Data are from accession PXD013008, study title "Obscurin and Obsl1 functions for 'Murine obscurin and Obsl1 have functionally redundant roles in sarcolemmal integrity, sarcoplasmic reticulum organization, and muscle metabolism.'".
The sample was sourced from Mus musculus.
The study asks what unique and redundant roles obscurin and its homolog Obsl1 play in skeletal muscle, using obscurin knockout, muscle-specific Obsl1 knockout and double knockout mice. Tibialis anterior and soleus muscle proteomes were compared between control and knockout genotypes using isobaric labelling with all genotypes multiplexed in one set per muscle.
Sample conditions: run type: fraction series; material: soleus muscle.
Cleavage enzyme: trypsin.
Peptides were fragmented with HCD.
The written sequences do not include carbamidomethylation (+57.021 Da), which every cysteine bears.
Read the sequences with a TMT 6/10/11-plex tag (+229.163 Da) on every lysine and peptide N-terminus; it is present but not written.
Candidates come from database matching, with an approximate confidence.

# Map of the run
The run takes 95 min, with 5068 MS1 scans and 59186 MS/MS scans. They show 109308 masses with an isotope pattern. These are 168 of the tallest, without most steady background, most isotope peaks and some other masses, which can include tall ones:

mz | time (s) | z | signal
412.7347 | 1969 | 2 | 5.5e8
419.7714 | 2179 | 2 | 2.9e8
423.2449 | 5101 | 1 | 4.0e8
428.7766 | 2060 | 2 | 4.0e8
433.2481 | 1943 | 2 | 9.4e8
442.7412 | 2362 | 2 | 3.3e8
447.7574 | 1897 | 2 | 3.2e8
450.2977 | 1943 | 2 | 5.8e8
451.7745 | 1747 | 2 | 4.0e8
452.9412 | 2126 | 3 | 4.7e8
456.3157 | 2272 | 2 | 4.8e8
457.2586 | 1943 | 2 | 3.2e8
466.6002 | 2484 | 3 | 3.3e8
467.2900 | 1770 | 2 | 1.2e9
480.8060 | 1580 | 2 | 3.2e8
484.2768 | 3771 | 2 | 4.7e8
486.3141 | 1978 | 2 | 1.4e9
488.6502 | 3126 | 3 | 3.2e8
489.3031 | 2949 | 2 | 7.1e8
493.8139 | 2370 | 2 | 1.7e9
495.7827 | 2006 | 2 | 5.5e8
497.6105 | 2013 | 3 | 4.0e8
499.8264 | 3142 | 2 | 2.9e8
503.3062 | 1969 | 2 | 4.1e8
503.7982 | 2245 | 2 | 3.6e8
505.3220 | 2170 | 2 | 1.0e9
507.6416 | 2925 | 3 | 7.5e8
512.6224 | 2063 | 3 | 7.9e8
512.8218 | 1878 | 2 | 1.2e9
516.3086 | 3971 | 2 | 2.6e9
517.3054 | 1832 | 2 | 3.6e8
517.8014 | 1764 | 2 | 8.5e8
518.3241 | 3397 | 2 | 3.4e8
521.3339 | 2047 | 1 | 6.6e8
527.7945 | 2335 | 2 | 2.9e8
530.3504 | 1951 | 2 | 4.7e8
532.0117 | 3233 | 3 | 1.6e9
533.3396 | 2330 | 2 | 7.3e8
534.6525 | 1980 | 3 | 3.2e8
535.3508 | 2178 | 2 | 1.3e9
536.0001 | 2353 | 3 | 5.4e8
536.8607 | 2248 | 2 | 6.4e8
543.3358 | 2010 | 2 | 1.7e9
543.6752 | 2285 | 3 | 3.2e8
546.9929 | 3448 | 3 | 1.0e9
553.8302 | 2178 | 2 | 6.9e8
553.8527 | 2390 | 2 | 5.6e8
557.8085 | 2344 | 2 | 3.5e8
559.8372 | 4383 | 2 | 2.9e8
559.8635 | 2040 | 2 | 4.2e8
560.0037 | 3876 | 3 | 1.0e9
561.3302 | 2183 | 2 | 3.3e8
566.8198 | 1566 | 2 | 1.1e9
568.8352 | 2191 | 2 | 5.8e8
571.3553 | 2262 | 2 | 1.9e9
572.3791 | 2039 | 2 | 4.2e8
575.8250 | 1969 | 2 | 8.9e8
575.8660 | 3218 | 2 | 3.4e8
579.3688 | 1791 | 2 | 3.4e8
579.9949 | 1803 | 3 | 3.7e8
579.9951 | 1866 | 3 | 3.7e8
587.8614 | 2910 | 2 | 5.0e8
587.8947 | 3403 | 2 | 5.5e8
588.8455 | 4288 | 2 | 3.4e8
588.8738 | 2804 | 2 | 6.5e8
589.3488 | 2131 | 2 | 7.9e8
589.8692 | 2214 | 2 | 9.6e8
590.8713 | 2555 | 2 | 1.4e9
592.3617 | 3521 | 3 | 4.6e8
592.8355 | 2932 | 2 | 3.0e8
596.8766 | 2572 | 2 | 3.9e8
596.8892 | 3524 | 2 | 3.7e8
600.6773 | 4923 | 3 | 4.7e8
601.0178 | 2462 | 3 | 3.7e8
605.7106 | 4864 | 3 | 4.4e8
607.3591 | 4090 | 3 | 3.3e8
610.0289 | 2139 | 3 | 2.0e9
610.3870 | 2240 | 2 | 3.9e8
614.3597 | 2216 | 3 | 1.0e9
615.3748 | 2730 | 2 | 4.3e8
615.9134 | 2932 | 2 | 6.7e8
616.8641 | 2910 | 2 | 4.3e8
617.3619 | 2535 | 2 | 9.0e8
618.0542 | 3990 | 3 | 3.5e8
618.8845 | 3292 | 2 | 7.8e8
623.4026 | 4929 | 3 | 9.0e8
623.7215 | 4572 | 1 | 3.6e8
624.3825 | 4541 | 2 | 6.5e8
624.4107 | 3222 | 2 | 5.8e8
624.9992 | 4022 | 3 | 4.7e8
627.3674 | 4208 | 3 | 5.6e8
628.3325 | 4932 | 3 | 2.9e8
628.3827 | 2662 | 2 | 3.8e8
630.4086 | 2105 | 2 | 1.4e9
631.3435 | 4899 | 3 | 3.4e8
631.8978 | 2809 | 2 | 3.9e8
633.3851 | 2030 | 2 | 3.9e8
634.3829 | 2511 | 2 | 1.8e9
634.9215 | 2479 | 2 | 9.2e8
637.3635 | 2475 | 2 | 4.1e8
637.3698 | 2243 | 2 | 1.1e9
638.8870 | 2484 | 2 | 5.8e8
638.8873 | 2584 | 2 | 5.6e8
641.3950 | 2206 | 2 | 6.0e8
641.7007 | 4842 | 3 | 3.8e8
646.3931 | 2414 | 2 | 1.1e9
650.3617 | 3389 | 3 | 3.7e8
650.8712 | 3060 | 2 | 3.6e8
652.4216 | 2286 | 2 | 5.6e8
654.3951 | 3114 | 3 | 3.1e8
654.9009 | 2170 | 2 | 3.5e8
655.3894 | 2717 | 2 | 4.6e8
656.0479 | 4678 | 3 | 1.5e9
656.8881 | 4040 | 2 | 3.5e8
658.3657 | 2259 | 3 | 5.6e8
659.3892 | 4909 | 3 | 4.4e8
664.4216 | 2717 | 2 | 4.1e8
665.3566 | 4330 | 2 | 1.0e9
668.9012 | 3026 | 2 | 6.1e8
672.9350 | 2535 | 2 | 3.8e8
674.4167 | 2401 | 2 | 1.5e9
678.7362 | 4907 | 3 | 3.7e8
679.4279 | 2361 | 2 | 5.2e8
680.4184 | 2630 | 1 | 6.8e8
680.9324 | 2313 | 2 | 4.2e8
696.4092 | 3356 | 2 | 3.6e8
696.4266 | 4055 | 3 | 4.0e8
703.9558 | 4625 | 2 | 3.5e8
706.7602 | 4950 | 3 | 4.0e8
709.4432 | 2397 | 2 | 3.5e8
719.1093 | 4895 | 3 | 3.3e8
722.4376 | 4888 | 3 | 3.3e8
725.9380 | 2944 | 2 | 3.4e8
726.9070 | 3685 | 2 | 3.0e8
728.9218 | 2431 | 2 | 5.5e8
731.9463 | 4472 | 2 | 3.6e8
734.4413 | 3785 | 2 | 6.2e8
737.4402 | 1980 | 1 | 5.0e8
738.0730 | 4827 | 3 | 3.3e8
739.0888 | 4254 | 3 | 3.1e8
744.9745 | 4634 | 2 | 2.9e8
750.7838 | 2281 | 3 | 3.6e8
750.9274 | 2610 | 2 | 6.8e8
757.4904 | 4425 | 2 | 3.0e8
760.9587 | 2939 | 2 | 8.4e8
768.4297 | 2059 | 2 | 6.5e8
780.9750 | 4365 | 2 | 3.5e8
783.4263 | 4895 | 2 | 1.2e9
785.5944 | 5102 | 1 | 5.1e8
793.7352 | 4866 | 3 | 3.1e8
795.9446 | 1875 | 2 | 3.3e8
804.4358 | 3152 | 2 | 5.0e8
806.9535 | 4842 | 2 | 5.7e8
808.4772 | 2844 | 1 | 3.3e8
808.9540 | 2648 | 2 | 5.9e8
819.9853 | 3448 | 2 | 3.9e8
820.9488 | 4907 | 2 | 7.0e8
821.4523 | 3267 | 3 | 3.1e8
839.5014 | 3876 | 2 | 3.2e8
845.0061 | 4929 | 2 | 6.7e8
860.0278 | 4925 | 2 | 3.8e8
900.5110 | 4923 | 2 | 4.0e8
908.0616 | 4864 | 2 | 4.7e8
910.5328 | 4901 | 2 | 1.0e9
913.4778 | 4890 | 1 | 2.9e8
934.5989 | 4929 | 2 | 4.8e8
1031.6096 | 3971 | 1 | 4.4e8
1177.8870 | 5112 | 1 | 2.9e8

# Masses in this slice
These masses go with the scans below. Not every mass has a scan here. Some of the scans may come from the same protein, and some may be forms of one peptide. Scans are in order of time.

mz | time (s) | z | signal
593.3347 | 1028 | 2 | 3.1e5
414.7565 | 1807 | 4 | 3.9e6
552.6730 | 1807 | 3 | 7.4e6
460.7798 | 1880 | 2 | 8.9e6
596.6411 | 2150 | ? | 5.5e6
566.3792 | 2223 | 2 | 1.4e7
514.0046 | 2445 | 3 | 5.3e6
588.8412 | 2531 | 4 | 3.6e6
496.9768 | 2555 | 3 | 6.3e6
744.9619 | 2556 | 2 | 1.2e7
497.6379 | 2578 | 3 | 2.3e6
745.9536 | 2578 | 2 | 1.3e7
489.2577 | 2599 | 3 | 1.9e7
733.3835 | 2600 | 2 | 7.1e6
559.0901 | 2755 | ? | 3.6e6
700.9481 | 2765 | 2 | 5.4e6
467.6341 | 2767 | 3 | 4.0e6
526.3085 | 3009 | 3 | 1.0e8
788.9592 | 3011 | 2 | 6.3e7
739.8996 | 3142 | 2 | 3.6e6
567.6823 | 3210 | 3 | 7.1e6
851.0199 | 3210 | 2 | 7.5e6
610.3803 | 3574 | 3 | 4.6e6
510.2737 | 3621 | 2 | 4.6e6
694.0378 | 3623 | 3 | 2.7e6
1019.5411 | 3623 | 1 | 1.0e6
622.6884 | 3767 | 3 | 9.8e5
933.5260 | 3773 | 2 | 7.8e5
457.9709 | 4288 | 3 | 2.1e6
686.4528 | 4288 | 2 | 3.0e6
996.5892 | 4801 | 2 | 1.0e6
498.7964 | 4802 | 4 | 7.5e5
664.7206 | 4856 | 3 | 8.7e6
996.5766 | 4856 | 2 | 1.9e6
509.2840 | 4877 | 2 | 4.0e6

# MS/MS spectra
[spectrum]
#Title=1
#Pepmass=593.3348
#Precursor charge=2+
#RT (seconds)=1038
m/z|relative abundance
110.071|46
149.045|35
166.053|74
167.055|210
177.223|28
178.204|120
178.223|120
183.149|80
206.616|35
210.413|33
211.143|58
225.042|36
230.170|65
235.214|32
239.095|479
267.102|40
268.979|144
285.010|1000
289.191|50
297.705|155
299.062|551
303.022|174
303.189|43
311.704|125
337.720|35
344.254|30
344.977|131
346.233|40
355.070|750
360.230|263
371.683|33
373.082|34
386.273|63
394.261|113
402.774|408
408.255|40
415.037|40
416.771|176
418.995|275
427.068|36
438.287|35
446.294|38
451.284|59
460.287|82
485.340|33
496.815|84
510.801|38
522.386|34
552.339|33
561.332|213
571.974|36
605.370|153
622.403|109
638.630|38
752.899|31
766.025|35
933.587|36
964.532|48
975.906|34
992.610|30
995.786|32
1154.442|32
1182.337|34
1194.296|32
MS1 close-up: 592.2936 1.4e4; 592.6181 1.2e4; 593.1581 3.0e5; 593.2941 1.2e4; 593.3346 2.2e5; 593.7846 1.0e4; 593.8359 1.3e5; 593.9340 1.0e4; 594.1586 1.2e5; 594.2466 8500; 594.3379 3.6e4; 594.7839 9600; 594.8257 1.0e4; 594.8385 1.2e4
Assignment: RVHPISTM[+15.9949]
Match confidence: 99%
Peak labels: 166.053 [y_1] | 267.102 [y_2] | 386.273 [b_1] | 485.340 [b_2] | 622.403 [b_3] | 360.230 [b_4++] | 416.771 [b_5++] | 460.287 [b_6++] | 605.370 [b_3-NH3] | 408.255 [b_5-NH3++] | 451.284 [b_6-H2O++] | 561.332 [precursor-CH4SO++] | 110.071 [H immonium] | 230.170 [tag ion]

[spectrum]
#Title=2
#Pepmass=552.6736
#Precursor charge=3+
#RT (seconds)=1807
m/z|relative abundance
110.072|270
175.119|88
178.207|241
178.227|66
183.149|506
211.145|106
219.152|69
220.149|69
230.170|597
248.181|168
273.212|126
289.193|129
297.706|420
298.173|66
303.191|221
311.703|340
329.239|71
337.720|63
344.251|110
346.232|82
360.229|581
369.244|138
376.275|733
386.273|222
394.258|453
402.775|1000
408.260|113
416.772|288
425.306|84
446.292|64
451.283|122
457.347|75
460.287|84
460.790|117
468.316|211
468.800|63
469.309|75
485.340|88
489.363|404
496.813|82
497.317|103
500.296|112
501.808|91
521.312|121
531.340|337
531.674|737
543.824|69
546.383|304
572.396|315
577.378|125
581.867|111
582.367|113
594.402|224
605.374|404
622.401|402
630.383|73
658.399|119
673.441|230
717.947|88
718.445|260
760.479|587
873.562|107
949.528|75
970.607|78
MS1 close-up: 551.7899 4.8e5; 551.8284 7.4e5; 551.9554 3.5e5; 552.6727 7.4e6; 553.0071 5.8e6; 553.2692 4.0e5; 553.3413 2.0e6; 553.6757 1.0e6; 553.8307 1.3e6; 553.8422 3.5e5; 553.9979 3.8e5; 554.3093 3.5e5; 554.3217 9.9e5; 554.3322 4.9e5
Compared with scan 1, this peptide measures about 470.34 Da heavier. Recurring here: that scan's b_1, b_2, b_3, b_4++, b_5++ and b_6++.
Assignment: RVHPISTM[+15.9949]IK
Match confidence: 99%
Peak labels: 376.275 [y_1] | 489.363 [y_2] | 386.273 [b_1] | 485.340 [b_2] | 622.401 [b_3] | 311.703 [b_3++] | 360.229 [b_4++] | 416.772 [b_5++] | 460.287 [b_6++] | 572.396 [y_3-CH4SO] | 673.441 [y_4-CH4SO] | 760.479 [y_5-CH4SO] | 873.562 [y_6-CH4SO] | 970.607 [y_7-CH4SO] | 468.316 [b_2-NH3] | 605.374 [b_3-NH3] | 303.191 [b_3-NH3++] | 408.260 [b_5-NH3++] | 451.283 [b_6-H2O++] | 501.808 [b_7-H2O++] | 457.347 [a_2] | 594.402 [a_3] | 531.340 [precursor-CH4SO+++] | 298.173 [int. PIS] | 110.072 [H immonium] | 230.170 [tag ion]

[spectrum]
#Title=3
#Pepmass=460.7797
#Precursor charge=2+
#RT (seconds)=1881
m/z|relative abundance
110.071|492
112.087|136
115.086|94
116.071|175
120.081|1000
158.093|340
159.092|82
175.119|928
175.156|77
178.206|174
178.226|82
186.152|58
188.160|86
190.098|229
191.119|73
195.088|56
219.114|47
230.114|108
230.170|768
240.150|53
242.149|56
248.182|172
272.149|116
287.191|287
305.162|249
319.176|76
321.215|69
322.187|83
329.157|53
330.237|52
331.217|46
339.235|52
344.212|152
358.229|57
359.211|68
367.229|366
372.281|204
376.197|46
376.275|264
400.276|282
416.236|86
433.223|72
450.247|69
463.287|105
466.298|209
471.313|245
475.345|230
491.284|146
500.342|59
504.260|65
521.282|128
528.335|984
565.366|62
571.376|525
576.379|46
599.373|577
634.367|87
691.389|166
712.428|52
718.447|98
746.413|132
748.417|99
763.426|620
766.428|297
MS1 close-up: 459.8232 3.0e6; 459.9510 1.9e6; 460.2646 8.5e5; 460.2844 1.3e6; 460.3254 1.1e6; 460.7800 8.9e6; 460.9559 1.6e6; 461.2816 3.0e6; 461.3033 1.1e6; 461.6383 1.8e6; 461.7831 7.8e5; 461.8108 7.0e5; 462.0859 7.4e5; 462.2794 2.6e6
Assignment: GLAGFAR
Match confidence: 65%
Next best: GLAGAFR 25%
The order of two neighbouring residues is in doubt.
Peak labels for the first candidate: 175.119 [y_1] | 450.247 [y_4] | 521.282 [y_5] | 634.367 [y_6] | 287.191 [b_1] | 400.276 [b_2] | 471.313 [b_3] | 528.335 [b_4] | 158.093 [y_1-NH3] | 376.197 [y_3-NH3] | 433.223 [y_4-NH3] | 504.260 [y_5-NH3] | 372.281 [a_2] | 500.342 [a_4] | 242.149 [int. LAG] | 112.087 [R-NH3 immonium] | 120.081 [F immonium] | 230.170 [tag ion]

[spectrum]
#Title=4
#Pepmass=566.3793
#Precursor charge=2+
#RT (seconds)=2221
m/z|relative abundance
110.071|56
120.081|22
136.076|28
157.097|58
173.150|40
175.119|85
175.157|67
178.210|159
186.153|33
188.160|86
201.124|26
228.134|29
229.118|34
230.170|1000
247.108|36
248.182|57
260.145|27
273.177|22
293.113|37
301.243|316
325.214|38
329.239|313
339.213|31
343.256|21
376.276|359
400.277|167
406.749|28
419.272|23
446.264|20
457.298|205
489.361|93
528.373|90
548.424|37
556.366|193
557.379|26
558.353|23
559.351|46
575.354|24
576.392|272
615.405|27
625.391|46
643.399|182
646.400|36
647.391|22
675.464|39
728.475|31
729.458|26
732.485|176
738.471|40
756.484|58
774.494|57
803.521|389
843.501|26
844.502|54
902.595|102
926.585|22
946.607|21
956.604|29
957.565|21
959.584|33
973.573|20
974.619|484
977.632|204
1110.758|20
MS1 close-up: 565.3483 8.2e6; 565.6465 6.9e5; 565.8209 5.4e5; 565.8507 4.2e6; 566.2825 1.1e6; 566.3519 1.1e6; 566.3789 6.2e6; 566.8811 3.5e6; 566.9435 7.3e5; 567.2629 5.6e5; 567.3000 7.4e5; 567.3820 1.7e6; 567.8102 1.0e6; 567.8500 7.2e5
Assignment: VAGVSLK
Match confidence: 99%
Peak labels: 376.276 [y_1] | 489.361 [y_2] | 576.392 [y_3] | 675.464 [y_4] | 732.485 [y_5] | 803.521 [y_6] | 329.239 [b_1] | 400.277 [b_2] | 457.298 [b_3] | 556.366 [b_4] | 643.399 [b_5] | 756.484 [b_6] | 625.391 [b_5-H2O] | 738.471 [b_6-H2O] | 301.243 [a_1] | 528.373 [a_4] | 615.405 [a_5] | 557.379 [precursor-H2O++] | 157.097 [int. GV] | 201.124 [int. SL] | 228.134 [int. AGV] | 230.170 [tag ion]

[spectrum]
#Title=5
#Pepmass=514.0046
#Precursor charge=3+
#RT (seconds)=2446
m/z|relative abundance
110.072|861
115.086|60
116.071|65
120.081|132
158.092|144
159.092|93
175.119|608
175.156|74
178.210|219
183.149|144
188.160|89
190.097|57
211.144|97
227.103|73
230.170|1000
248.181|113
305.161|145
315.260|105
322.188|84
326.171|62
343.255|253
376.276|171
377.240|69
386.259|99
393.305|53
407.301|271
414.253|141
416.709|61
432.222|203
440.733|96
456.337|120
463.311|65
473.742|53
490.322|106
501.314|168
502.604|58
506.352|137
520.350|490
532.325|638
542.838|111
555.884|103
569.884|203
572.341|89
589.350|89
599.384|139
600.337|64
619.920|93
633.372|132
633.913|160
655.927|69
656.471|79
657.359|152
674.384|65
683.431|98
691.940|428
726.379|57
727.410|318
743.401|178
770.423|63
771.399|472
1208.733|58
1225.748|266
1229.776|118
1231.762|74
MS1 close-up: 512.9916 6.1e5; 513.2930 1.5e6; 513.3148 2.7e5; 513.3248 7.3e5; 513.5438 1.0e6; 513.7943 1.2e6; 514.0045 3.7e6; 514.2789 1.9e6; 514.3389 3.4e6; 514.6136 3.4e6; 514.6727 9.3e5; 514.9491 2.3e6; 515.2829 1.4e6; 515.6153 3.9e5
Assignment: LIKPEVQVR
Match confidence: 99%
Peak labels: 175.119 [y_1] | 501.314 [y_4] | 727.410 [y_6] | 542.838 [y_7++] | 599.384 [y_8++] | 343.255 [b_1] | 456.337 [b_2] | 407.301 [b_3++] | 520.350 [b_5++] | 569.884 [b_6++] | 633.913 [b_7++] | 158.092 [y_1-NH3] | 315.260 [a_1] | 326.171 [int. PEV] | 683.431 [int. KPEV] | 230.170 [tag ion]

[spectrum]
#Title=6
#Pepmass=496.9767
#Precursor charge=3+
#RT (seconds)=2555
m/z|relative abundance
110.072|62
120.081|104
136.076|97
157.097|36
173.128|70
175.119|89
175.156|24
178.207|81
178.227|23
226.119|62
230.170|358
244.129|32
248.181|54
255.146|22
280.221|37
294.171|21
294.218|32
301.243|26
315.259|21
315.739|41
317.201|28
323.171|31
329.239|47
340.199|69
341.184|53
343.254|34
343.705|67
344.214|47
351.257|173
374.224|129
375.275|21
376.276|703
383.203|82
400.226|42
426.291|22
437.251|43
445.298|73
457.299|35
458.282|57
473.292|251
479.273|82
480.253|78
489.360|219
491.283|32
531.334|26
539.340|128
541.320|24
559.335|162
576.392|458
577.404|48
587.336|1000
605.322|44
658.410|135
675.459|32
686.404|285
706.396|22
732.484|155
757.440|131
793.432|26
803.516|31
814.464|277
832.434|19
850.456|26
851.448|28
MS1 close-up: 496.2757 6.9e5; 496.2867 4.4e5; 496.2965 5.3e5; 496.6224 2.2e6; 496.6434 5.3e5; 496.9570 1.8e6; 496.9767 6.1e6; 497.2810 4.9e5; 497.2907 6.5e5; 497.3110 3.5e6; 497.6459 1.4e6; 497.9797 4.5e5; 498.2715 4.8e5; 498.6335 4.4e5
Relative to scan 4, the neutral mass is about 357.16 Da heavier. The peaks in common include that scan's y_1, y_2, y_3, y_4, y_5 and y_6. Shifted by that mass: scan 4's b_1 to 686.404 (b_5 here), b_2 to 757.440 (b_6 here), b_3 to 814.464 (b_7 here).
Assignment: SGVNVAGVSLK
Match confidence: 99%
Peak labels: 376.276 [y_1] | 489.360 [y_2] | 576.392 [y_3] | 675.459 [y_4] | 732.484 [y_5] | 803.516 [y_6] | 317.201 [b_1] | 374.224 [b_2] | 473.292 [b_3] | 587.336 [b_4] | 686.404 [b_5] | 757.440 [b_6] | 814.464 [b_7] | 445.298 [a_3] | 658.410 [a_5] | 157.097 [int. GV] | 226.119 [int. GVS-H2O] | 244.129 [int. GVS] | 230.170 [tag ion]

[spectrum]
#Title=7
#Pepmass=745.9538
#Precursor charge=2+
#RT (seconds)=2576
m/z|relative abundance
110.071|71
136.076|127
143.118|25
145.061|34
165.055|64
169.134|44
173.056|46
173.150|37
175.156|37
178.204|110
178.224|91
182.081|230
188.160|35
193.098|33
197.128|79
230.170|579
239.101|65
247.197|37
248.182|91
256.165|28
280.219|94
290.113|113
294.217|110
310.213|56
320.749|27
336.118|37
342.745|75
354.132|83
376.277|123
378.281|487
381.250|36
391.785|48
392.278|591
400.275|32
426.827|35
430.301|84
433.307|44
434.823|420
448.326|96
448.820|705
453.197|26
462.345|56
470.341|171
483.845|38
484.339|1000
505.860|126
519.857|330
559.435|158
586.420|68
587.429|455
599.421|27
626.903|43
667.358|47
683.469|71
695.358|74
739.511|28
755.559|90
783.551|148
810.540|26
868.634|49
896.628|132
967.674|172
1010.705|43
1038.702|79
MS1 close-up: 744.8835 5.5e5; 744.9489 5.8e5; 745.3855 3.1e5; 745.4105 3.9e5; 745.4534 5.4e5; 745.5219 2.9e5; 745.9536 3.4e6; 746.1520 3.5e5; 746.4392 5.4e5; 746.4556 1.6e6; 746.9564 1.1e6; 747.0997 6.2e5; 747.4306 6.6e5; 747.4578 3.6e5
Assignment: YSSQLPPLK
Match confidence: 90%
Peak labels: 376.277 [y_1] | 586.420 [y_3] | 683.469 [y_4] | 695.358 [b_4] | 667.358 [a_4] | 136.076 [Y immonium] | 230.170 [tag ion]

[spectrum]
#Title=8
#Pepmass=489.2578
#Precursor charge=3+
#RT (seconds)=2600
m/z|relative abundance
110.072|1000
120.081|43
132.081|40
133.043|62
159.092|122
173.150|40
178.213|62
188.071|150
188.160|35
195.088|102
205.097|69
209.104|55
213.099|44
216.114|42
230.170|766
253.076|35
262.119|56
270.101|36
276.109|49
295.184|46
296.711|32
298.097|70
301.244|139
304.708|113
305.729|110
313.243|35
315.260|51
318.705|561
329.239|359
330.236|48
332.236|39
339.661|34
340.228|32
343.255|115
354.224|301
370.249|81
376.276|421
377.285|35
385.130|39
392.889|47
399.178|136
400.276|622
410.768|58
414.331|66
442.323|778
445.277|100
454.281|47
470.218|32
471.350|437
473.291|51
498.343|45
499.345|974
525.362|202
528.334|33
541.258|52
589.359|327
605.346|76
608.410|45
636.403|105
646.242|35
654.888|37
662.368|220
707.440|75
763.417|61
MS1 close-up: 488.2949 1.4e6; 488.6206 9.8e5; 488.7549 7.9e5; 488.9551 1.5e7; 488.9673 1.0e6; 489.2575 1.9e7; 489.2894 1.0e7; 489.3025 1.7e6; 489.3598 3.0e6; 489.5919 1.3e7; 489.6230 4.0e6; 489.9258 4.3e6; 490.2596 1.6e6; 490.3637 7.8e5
Assignment: LGVHALSCHGW
Match confidence: 99%
Peak labels: 205.097 [y_1] | 262.119 [y_2] | 399.178 [y_3] | 646.242 [y_5] | 343.255 [b_1] | 400.276 [b_2] | 499.345 [b_3] | 636.403 [b_4] | 318.705 [b_4++] | 707.440 [b_5] | 354.224 [b_5++] | 410.768 [b_6++] | 454.281 [b_7++] | 445.277 [b_7-H2O++] | 315.260 [a_1] | 471.350 [a_3] | 608.410 [a_4] | 195.088 [int. HG] | 209.104 [int. HA] | 270.101 [int. CH-CO] | 298.097 [int. CH] | 385.130 [int. SCH] | 110.072 [H immonium] | 133.043 [C(cam) immonium] | 159.092 [W immonium] | 230.170 [tag ion]

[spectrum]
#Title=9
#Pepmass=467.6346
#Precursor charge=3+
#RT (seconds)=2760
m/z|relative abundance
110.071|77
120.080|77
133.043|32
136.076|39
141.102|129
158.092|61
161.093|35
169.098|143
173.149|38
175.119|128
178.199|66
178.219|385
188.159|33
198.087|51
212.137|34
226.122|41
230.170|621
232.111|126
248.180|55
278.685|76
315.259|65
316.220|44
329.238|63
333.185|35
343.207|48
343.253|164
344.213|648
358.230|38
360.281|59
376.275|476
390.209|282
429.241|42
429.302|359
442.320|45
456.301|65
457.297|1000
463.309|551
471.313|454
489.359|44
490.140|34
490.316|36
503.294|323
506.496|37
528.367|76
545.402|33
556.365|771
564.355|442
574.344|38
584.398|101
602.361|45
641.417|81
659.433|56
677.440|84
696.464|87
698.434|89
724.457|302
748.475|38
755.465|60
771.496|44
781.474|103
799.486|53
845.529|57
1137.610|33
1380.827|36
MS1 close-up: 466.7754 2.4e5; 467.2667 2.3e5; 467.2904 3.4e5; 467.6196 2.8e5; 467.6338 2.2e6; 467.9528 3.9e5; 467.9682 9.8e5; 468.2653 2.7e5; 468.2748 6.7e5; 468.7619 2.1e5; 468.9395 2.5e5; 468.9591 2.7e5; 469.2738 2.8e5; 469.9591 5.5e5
Assignment: NIVPALTSK
Match confidence: 99%
Peak labels: 376.275 [y_1] | 463.309 [y_2] | 564.355 [y_3] | 677.440 [y_4] | 748.475 [y_5] | 845.529 [y_6] | 344.213 [b_1] | 457.297 [b_2] | 556.365 [b_3] | 724.457 [b_5] | 659.433 [y_4-H2O] | 316.220 [a_1] | 429.302 [a_2] | 528.367 [a_3] | 696.464 [a_5] | 141.102 [int. PA-CO] | 169.098 [int. PA] | 230.170 [tag ion]

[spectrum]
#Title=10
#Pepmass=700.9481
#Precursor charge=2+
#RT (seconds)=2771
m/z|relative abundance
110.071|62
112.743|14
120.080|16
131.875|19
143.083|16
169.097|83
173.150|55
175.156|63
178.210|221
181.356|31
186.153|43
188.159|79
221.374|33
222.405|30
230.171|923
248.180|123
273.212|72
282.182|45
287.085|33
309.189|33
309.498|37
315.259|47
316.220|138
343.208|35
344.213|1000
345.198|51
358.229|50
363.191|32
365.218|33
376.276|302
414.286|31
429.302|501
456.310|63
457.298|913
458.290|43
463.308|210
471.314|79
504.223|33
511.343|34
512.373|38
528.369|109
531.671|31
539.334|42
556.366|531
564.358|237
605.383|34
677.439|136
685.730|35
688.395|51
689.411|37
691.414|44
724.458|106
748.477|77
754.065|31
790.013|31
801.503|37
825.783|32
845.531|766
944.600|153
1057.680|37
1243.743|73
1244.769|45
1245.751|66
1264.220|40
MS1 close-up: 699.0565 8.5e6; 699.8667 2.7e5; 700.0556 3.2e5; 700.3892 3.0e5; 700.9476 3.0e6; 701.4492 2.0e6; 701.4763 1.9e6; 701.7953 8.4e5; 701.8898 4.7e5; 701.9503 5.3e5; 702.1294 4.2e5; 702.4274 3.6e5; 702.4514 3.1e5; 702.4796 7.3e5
Same neutral mass as scan 9, at another charge and at about the same time. Recurring here: that scan's b_3, b_5, y_1, y_2, y_3, y_4, y_5 and y_6.
Assignment: NIVPALTSK
Match confidence: 99%
Peak labels: 376.276 [y_1] | 463.308 [y_2] | 564.358 [y_3] | 677.439 [y_4] | 748.477 [y_5] | 845.531 [y_6] | 944.600 [y_7] | 1057.680 [y_8] | 344.213 [b_1] | 457.298 [b_2] | 556.366 [b_3] | 724.458 [b_5] | 316.220 [a_1] | 429.302 [a_2] | 528.369 [a_3] | 169.097 [int. PA] | 282.182 [int. PAL] | 230.171 [tag ion]

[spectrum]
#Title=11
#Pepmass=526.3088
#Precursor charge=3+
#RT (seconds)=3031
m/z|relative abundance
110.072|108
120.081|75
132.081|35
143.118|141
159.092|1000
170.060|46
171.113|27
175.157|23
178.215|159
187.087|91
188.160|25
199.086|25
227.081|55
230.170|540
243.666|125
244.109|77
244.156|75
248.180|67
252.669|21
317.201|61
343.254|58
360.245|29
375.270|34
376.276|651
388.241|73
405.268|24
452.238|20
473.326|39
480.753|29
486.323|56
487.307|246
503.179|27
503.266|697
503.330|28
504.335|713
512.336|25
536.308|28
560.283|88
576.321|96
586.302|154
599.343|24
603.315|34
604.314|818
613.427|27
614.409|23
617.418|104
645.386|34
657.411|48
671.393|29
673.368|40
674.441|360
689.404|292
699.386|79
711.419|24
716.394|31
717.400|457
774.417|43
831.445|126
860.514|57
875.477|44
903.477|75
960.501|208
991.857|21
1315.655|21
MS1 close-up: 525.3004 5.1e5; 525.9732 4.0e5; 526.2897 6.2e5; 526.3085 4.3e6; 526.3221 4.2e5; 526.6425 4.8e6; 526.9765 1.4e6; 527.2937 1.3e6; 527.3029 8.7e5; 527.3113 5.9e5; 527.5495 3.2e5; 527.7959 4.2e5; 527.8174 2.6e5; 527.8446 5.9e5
Assignment: SADTLWGIQK
Match confidence: 99%
Peak labels: 376.276 [y_1] | 504.335 [y_2] | 252.669 [y_2++] | 617.418 [y_3] | 674.441 [y_4] | 860.514 [y_5] | 487.307 [y_6++] | 317.201 [b_1] | 388.241 [b_2] | 503.266 [b_3] | 604.314 [b_4] | 717.400 [b_5] | 903.477 [b_6] | 960.501 [b_7] | 486.323 [y_2-H2O] | 244.156 [y_2-NH3++] | 657.411 [y_4-NH3] | 586.302 [b_4-H2O] | 699.386 [b_5-H2O] | 360.245 [a_2] | 576.321 [a_4] | 689.404 [a_5] | 875.477 [a_6] | 143.118 [int. GI-CO] | 171.113 [int. GI] | 244.109 [int. WG] | 159.092 [W immonium] | 230.170 [tag ion]

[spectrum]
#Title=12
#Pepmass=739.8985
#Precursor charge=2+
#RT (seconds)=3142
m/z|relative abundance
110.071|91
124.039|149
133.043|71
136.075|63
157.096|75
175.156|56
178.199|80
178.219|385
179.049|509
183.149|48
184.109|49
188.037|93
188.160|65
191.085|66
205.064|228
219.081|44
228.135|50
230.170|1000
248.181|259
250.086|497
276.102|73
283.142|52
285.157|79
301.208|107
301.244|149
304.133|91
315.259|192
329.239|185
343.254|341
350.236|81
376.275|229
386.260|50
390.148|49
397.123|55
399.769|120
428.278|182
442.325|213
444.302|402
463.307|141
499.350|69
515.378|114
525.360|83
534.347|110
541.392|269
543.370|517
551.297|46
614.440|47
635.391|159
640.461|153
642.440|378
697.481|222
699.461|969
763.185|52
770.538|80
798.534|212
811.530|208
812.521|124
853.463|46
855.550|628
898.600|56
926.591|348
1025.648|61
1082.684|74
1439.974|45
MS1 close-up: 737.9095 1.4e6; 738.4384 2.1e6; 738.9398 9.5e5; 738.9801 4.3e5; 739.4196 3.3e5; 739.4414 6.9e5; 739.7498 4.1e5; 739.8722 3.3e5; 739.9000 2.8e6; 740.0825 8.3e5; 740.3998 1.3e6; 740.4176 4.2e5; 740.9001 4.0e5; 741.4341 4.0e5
Assignment: ITVVGVGAVGM[+15.9949]AC
Match confidence: 99%
Peak labels: 179.049 [y_1] | 250.086 [y_2] | 397.123 [y_3] | 343.254 [b_1] | 444.302 [b_2] | 543.370 [b_3] | 642.440 [b_4] | 699.461 [b_5] | 798.534 [b_6] | 855.550 [b_7] | 926.591 [b_8] | 1025.648 [b_9] | 1082.684 [b_10] | 525.360 [b_3-H2O] | 315.259 [a_1] | 515.378 [a_3] | 614.440 [a_4] | 770.538 [a_6] | 157.096 [int. VG] | 191.085 [int. M[+15.9949]A-CO] | 205.064 [int. GM[+15.9949]] | 219.081 [int. M[+15.9949]A] | 228.135 [int. VGA] | 276.102 [int. GM[+15.9949]A] | 285.157 [int. GVGA] | 304.133 [int. VGM[+15.9949]] | 133.043 [C(cam) immonium] | 230.170 [tag ion]

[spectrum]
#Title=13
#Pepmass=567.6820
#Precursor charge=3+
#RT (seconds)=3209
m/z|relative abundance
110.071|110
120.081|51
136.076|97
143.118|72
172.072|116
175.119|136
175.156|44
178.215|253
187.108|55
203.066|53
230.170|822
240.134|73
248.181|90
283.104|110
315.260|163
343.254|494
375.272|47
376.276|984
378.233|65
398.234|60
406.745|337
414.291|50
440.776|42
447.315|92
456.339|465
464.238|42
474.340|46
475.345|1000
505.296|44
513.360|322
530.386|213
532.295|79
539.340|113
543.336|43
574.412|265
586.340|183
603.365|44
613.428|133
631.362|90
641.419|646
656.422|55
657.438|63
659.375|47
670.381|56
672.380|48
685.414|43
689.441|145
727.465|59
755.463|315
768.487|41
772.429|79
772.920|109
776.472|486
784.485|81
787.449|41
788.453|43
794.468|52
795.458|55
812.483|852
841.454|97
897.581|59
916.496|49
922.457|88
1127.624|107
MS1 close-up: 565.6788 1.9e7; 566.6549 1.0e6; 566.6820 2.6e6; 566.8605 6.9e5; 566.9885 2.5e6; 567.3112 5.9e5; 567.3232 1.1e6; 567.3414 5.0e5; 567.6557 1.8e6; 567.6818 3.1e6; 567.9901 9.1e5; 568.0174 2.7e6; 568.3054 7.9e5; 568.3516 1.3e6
Assignment: ILGQNGISDVVK
Match confidence: 99%
Peak labels: 376.276 [y_1] | 475.345 [y_2] | 574.412 [y_3] | 689.441 [y_4] | 776.472 [y_5] | 343.254 [b_1] | 456.339 [b_2] | 513.360 [b_3] | 641.419 [b_4] | 755.463 [b_5] | 812.483 [b_6] | 1127.624 [b_9] | 794.468 [b_6-H2O] | 795.458 [b_6-NH3] | 315.260 [a_1] | 613.428 [a_4] | 727.465 [a_5] | 784.485 [a_6] | 172.072 [int. NG] | 203.066 [int. SD] | 230.170 [tag ion]

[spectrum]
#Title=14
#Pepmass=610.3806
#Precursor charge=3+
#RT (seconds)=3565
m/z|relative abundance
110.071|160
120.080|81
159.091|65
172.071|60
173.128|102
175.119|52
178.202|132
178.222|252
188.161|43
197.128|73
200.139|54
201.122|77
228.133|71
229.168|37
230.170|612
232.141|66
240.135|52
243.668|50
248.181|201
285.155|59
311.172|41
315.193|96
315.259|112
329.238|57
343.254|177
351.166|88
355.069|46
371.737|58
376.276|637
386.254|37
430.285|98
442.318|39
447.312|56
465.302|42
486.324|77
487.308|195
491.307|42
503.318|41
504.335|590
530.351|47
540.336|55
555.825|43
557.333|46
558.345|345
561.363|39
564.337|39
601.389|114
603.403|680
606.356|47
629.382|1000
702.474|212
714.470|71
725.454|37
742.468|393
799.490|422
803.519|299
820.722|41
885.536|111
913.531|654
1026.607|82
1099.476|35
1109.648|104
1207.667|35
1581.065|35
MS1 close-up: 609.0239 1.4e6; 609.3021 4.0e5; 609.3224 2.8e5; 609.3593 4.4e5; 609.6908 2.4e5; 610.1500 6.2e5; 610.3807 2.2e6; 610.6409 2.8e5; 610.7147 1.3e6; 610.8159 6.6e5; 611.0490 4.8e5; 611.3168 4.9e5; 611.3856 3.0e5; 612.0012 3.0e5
Assignment: LSQALGNITVVQK
Match confidence: 99%
Peak labels: 376.276 [y_1] | 504.335 [y_2] | 603.403 [y_3] | 702.474 [y_4] | 803.519 [y_5] | 343.254 [b_1] | 430.285 [b_2] | 558.345 [b_3] | 629.382 [b_4] | 742.468 [b_5] | 799.490 [b_6] | 913.531 [b_7] | 1026.607 [b_8] | 486.324 [y_2-H2O] | 487.308 [y_2-NH3] | 540.336 [b_3-H2O] | 1109.648 [b_9-H2O] | 315.259 [a_1] | 530.351 [a_3] | 601.389 [a_4] | 714.470 [a_5] | 885.536 [a_7] | 172.071 [int. GN] | 173.128 [int. TV-CO] | 200.139 [int. NI-CO] | 201.122 [int. TV] | 228.133 [int. NI] | 285.155 [int. LGN] | 230.170 [tag ion]

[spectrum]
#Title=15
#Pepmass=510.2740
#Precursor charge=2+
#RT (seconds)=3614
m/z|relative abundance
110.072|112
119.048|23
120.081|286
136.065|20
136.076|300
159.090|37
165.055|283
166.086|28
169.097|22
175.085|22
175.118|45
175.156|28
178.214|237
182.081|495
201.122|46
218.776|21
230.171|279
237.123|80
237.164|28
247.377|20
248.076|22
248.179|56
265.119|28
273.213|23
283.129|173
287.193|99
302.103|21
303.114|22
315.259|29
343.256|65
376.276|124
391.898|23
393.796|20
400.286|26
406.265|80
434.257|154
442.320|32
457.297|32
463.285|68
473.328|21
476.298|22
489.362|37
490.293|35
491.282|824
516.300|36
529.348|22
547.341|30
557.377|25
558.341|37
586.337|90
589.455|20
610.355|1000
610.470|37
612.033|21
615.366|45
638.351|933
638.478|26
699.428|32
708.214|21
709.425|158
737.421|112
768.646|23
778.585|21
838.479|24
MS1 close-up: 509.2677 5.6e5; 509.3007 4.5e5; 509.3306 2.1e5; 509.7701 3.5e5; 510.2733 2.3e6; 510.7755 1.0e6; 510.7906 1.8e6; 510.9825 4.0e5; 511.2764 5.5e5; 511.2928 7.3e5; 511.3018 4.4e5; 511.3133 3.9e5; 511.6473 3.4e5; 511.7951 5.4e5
Assignment: GFGFVTY
Match confidence: 98%
Peak labels: 182.081 [y_1] | 283.129 [y_2] | 287.193 [b_1] | 434.257 [b_2] | 491.282 [b_3] | 638.351 [b_4] | 737.421 [b_5] | 838.479 [b_6] | 265.119 [y_2-H2O] | 406.265 [a_2] | 463.285 [a_3] | 610.355 [a_4] | 709.425 [a_5] | 201.122 [int. VT] | 120.081 [F immonium] | 136.076 [Y immonium] | 230.171 [tag ion]

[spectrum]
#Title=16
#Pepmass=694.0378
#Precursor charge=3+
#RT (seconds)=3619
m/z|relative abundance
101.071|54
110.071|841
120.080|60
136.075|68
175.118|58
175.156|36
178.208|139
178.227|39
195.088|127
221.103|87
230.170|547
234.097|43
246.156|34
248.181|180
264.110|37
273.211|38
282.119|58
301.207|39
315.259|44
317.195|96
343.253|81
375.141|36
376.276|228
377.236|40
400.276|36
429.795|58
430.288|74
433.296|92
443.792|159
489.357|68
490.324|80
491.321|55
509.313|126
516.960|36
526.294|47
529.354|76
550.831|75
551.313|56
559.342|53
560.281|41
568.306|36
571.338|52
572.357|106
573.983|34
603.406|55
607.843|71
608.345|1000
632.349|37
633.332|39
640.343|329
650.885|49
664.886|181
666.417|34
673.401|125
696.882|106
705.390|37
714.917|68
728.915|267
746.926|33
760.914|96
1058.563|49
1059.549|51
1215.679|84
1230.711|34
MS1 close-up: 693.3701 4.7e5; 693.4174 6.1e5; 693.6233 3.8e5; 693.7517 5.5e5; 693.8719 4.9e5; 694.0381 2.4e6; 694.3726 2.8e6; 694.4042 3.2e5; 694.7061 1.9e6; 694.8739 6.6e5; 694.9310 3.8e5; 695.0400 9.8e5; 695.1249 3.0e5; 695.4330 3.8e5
Assignment: LKGEMM[+15.9949]DLQHGSLF
Match confidence: 60%
Peak labels: 560.281 [y_5] | 343.253 [b_1] | 443.792 [b_4++] | 509.313 [b_5++] | 640.343 [b_7++] | 696.882 [b_8++] | 760.914 [b_9++] | 1215.679 [b_7-CH4SO] | 315.259 [a_1] | 264.110 [int. HGS-H2O] | 282.119 [int. HGS] | 101.071 [Q immonium] | 110.071 [H immonium] | 120.080 [F immonium] | 230.170 [tag ion]

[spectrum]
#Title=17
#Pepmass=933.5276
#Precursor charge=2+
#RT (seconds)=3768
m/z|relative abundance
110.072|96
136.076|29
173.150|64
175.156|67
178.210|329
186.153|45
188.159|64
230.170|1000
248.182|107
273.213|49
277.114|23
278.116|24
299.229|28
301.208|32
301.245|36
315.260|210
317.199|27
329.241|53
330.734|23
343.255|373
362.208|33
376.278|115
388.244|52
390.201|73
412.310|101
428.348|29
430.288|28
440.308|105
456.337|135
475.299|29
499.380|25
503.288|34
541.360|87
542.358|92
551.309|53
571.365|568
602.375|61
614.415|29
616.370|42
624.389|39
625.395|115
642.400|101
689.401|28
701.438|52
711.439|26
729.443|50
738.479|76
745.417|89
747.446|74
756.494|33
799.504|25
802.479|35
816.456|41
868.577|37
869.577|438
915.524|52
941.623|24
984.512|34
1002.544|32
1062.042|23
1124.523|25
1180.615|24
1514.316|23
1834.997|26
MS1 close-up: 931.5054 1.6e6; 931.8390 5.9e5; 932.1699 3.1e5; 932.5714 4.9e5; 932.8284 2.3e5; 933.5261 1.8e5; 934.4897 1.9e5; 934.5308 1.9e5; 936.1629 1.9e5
Assignment: CLLEAVSVYPEK
Match confidence: 85%
Peak labels: 376.278 [y_1] | 602.375 [y_3] | 390.201 [b_1] | 503.288 [b_2] | 616.370 [b_3] | 745.417 [b_4] | 816.456 [b_5] | 915.524 [b_6] | 362.208 [a_1] | 136.076 [Y immonium] | 230.170 [tag ion]

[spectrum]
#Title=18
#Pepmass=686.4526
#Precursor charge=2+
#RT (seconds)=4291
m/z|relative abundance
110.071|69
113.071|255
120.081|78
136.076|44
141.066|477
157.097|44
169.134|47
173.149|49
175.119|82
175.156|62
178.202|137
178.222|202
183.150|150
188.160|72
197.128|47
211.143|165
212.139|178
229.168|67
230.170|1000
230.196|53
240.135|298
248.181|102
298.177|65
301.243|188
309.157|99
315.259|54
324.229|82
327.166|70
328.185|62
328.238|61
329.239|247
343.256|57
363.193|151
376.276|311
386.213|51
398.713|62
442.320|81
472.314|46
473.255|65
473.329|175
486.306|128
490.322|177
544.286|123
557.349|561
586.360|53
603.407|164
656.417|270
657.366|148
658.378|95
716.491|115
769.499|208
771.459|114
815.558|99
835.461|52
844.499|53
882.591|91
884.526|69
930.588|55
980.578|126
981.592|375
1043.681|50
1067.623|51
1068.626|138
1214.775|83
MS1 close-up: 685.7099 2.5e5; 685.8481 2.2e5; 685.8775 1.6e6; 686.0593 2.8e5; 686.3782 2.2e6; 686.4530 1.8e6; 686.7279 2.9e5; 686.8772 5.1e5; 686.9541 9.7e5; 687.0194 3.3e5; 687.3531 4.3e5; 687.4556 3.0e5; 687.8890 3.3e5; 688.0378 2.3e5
Assignment: VLDVILNK
Match confidence: 99%
Peak labels: 376.276 [y_1] | 490.322 [y_2] | 603.407 [y_3] | 716.491 [y_4] | 815.558 [y_5] | 930.588 [y_6] | 1043.681 [y_7] | 329.239 [b_1] | 442.320 [b_2] | 557.349 [b_3] | 656.417 [b_4] | 769.499 [b_5] | 882.591 [b_6] | 301.243 [a_1] | 230.170 [tag ion]

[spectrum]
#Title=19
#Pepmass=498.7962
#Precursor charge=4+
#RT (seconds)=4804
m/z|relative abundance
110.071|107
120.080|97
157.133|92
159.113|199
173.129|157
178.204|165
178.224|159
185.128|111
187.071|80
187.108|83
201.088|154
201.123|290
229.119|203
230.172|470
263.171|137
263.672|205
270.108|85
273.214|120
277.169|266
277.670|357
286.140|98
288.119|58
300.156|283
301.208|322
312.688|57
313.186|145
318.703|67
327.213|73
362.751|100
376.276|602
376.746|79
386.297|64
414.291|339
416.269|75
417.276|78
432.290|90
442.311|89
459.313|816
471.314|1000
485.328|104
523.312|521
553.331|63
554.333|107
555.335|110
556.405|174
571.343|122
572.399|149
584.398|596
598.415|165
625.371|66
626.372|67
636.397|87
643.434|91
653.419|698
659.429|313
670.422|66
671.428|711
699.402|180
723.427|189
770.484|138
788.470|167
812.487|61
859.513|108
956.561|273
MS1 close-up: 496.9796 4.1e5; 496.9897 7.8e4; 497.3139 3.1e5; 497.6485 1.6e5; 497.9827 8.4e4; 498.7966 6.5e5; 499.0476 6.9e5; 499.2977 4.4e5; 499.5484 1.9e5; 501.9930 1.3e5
Assignment: AIGLSVADLAESIM[+15.9949]K
Match confidence: 90%
Peak labels: 376.276 [y_1] | 523.312 [y_2] | 636.397 [y_3] | 318.703 [y_3++] | 723.427 [y_4] | 301.208 [b_1] | 414.291 [b_2] | 471.314 [b_3] | 584.398 [b_4] | 671.428 [b_5] | 956.561 [b_8] | 459.313 [y_2-CH4SO] | 572.399 [y_3-CH4SO] | 659.429 [y_4-CH4SO] | 788.470 [y_5-CH4SO] | 859.513 [y_6-CH4SO] | 653.419 [b_5-H2O] | 273.214 [a_1] | 386.297 [a_2] | 556.405 [a_4] | 643.434 [a_5] | 157.133 [int. LA-CO] | 159.113 [int. SV-CO] | 173.129 [int. LS-CO] | 185.128 [int. LA] | 187.071 [int. AD] | 187.108 [int. SV] | 201.088 [int. AE] | 201.123 [int. LS] | 229.119 [int. DL] | 270.108 [int. AES-H2O] | 286.140 [int. VAD] | 288.119 [int. AES] | 300.156 [int. ADL] | 230.172 [tag ion]

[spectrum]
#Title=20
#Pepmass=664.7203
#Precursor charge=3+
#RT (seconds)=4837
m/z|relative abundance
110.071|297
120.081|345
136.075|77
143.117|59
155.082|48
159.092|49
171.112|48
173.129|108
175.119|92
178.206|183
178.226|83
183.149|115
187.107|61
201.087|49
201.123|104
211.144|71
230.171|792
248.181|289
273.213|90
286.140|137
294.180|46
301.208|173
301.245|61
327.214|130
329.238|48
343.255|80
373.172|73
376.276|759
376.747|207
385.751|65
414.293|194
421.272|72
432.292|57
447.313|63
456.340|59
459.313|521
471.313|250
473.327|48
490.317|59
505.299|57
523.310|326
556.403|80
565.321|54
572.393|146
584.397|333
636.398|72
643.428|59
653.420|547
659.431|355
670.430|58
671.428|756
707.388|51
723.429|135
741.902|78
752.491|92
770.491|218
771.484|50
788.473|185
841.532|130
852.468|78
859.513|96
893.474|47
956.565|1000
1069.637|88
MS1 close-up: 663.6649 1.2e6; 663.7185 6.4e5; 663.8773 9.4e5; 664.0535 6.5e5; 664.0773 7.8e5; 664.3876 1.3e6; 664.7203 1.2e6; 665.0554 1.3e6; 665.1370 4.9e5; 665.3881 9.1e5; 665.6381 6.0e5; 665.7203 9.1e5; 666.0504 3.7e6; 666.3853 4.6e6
Same neutral mass as scan 19, in a different charge state. The peaks in common include scan 19's b_3, b_4, b_5, b_8, y_1, y_2, y_3 and y_4.
Assignment: AIGLSVADLAESIM[+15.9949]K
Match confidence: 99%
Peak labels: 376.276 [y_1] | 523.310 [y_2] | 636.398 [y_3] | 723.429 [y_4] | 852.468 [y_5] | 301.208 [b_1] | 414.293 [b_2] | 471.313 [b_3] | 584.397 [b_4] | 671.428 [b_5] | 770.491 [b_6] | 841.532 [b_7] | 956.565 [b_8] | 1069.637 [b_9] | 459.313 [y_2-CH4SO] | 505.299 [y_2-H2O] | 572.393 [y_3-CH4SO] | 659.431 [y_4-CH4SO] | 788.473 [y_5-CH4SO] | 859.513 [y_6-CH4SO] | 653.420 [b_5-H2O] | 752.491 [b_6-H2O] | 273.213 [a_1] | 556.403 [a_4] | 143.117 [int. IG-CO] | 171.112 [int. IG] | 173.129 [int. LS-CO] | 187.107 [int. SV] | 201.087 [int. AE] | 201.123 [int. LS] | 286.140 [int. VAD] | 373.172 [int. SVAD] | 230.171 [tag ion]

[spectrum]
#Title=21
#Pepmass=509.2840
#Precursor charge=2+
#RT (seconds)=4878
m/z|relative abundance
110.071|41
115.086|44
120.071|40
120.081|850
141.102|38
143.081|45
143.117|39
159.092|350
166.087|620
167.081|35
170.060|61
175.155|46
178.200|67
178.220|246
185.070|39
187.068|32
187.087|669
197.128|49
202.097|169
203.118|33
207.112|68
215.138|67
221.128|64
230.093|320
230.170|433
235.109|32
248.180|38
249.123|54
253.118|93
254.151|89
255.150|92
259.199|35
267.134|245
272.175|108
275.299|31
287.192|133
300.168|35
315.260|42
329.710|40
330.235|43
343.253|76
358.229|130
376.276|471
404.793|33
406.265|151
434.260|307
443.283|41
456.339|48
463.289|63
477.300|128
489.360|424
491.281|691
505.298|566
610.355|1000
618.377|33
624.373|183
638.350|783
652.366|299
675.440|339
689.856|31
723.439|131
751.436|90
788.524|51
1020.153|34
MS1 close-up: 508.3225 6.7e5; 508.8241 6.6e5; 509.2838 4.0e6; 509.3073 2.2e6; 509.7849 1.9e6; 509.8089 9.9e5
Assignment: GFAFVTF
Match confidence: 98%
Peak labels: 166.087 [y_1] | 267.134 [y_2] | 287.192 [b_1] | 434.260 [b_2] | 505.298 [b_3] | 652.366 [b_4] | 751.436 [b_5] | 249.123 [y_2-H2O] | 259.199 [a_1] | 406.265 [a_2] | 477.300 [a_3] | 624.373 [a_4] | 723.439 [a_5] | 120.081 [F immonium] | 230.170 [tag ion]

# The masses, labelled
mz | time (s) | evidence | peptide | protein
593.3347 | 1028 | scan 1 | RVHPISTM[+15.9949] | Ldha
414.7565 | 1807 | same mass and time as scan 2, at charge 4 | RVHPISTM[+15.9949]IK | Ldha
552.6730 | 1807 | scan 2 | RVHPISTM[+15.9949]IK | Ldha
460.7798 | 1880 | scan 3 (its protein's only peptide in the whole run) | GLAGFAR (uncertain) | Ripor1 (or a close relative), if the peptide is right (rests on one peptide)
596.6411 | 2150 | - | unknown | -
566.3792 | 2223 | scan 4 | VAGVSLK | Ldha
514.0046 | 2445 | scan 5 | LIKPEVQVR | Ecpas
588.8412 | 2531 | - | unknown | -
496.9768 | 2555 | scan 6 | SGVNVAGVSLK | Ldha
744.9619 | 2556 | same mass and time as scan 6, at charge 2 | SGVNVAGVSLK | Ldha
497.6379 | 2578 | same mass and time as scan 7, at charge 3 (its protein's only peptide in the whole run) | YSSQLPPLK | Mmab (rests on one peptide)
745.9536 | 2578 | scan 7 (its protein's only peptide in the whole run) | YSSQLPPLK | Mmab (rests on one peptide)
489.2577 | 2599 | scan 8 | LGVHALSCHGW | Ldha
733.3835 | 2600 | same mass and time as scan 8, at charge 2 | LGVHALSCHGW | Ldha
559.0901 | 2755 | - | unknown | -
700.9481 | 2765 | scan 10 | NIVPALTSK | Naxd
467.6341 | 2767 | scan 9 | NIVPALTSK | Naxd
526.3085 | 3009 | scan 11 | SADTLWGIQK | Ldha
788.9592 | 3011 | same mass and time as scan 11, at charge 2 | SADTLWGIQK | Ldha
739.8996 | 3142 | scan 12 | ITVVGVGAVGM[+15.9949]AC | Ldha
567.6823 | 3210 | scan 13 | ILGQNGISDVVK | Ldha
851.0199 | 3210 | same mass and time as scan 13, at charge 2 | ILGQNGISDVVK | Ldha
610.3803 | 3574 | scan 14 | LSQALGNITVVQK | Naxd
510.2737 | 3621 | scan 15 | GFGFVTY | Hnrnpa3 (or a close relative)
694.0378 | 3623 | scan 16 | LKGEMM[+15.9949]DLQHGSLF (uncertain) | Ldha (or a close relative), if the peptide is right
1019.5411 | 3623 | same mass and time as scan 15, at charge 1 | GFGFVTY | Hnrnpa3 (or a close relative)
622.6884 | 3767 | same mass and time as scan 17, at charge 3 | CLLEAVSVYPEK | Ecpas
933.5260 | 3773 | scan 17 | CLLEAVSVYPEK | Ecpas
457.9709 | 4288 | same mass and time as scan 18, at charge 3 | VLDVILNK | Ecpas
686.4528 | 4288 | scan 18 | VLDVILNK | Ecpas
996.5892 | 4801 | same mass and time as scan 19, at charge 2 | AIGLSVADLAESIM[+15.9949]K | Ldha
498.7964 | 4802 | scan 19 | AIGLSVADLAESIM[+15.9949]K | Ldha
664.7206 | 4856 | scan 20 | AIGLSVADLAESIM[+15.9949]K | Ldha
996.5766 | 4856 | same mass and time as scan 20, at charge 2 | AIGLSVADLAESIM[+15.9949]K | Ldha
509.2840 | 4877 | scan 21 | GFAFVTF | Hnrnpa3 (or a close relative)

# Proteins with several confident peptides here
- Scans 1, 2, 4, 6, 8, 11, 12, 13, 19 and 20: 9 peptides of L-lactate dehydrogenase A chain (Ldha, P06151). These scans cover residues 23-35, 178-188, 202-212, 251-265, 269-278, 294-305 and 319-328 of its 332 residues. Scan 16 may belong here too.
- Scans 5, 17 and 18: 3 peptides of Proteasome adapter and scaffold protein ECM29 (Ecpas, Q6PDI5). These scans cover residues 484-492, 670-681 and 937-944 of its 1840 residues.
- Scans 9, 10 and 14: 2 peptides of ATP-dependent (S)-NAD(P)H-hydrate dehydratase (Naxd, Q9CZ42). These scans cover residues 55-63 and 230-242 of its 343 residues.
- Scans 15 and 21: 2 peptides of Heterogeneous nuclear ribonucleoprotein A3 (Hnrnpa3, Q8BG05). These scans cover residues 77-83 and 168-174 of its 379 residues. Each could also come from a close relative.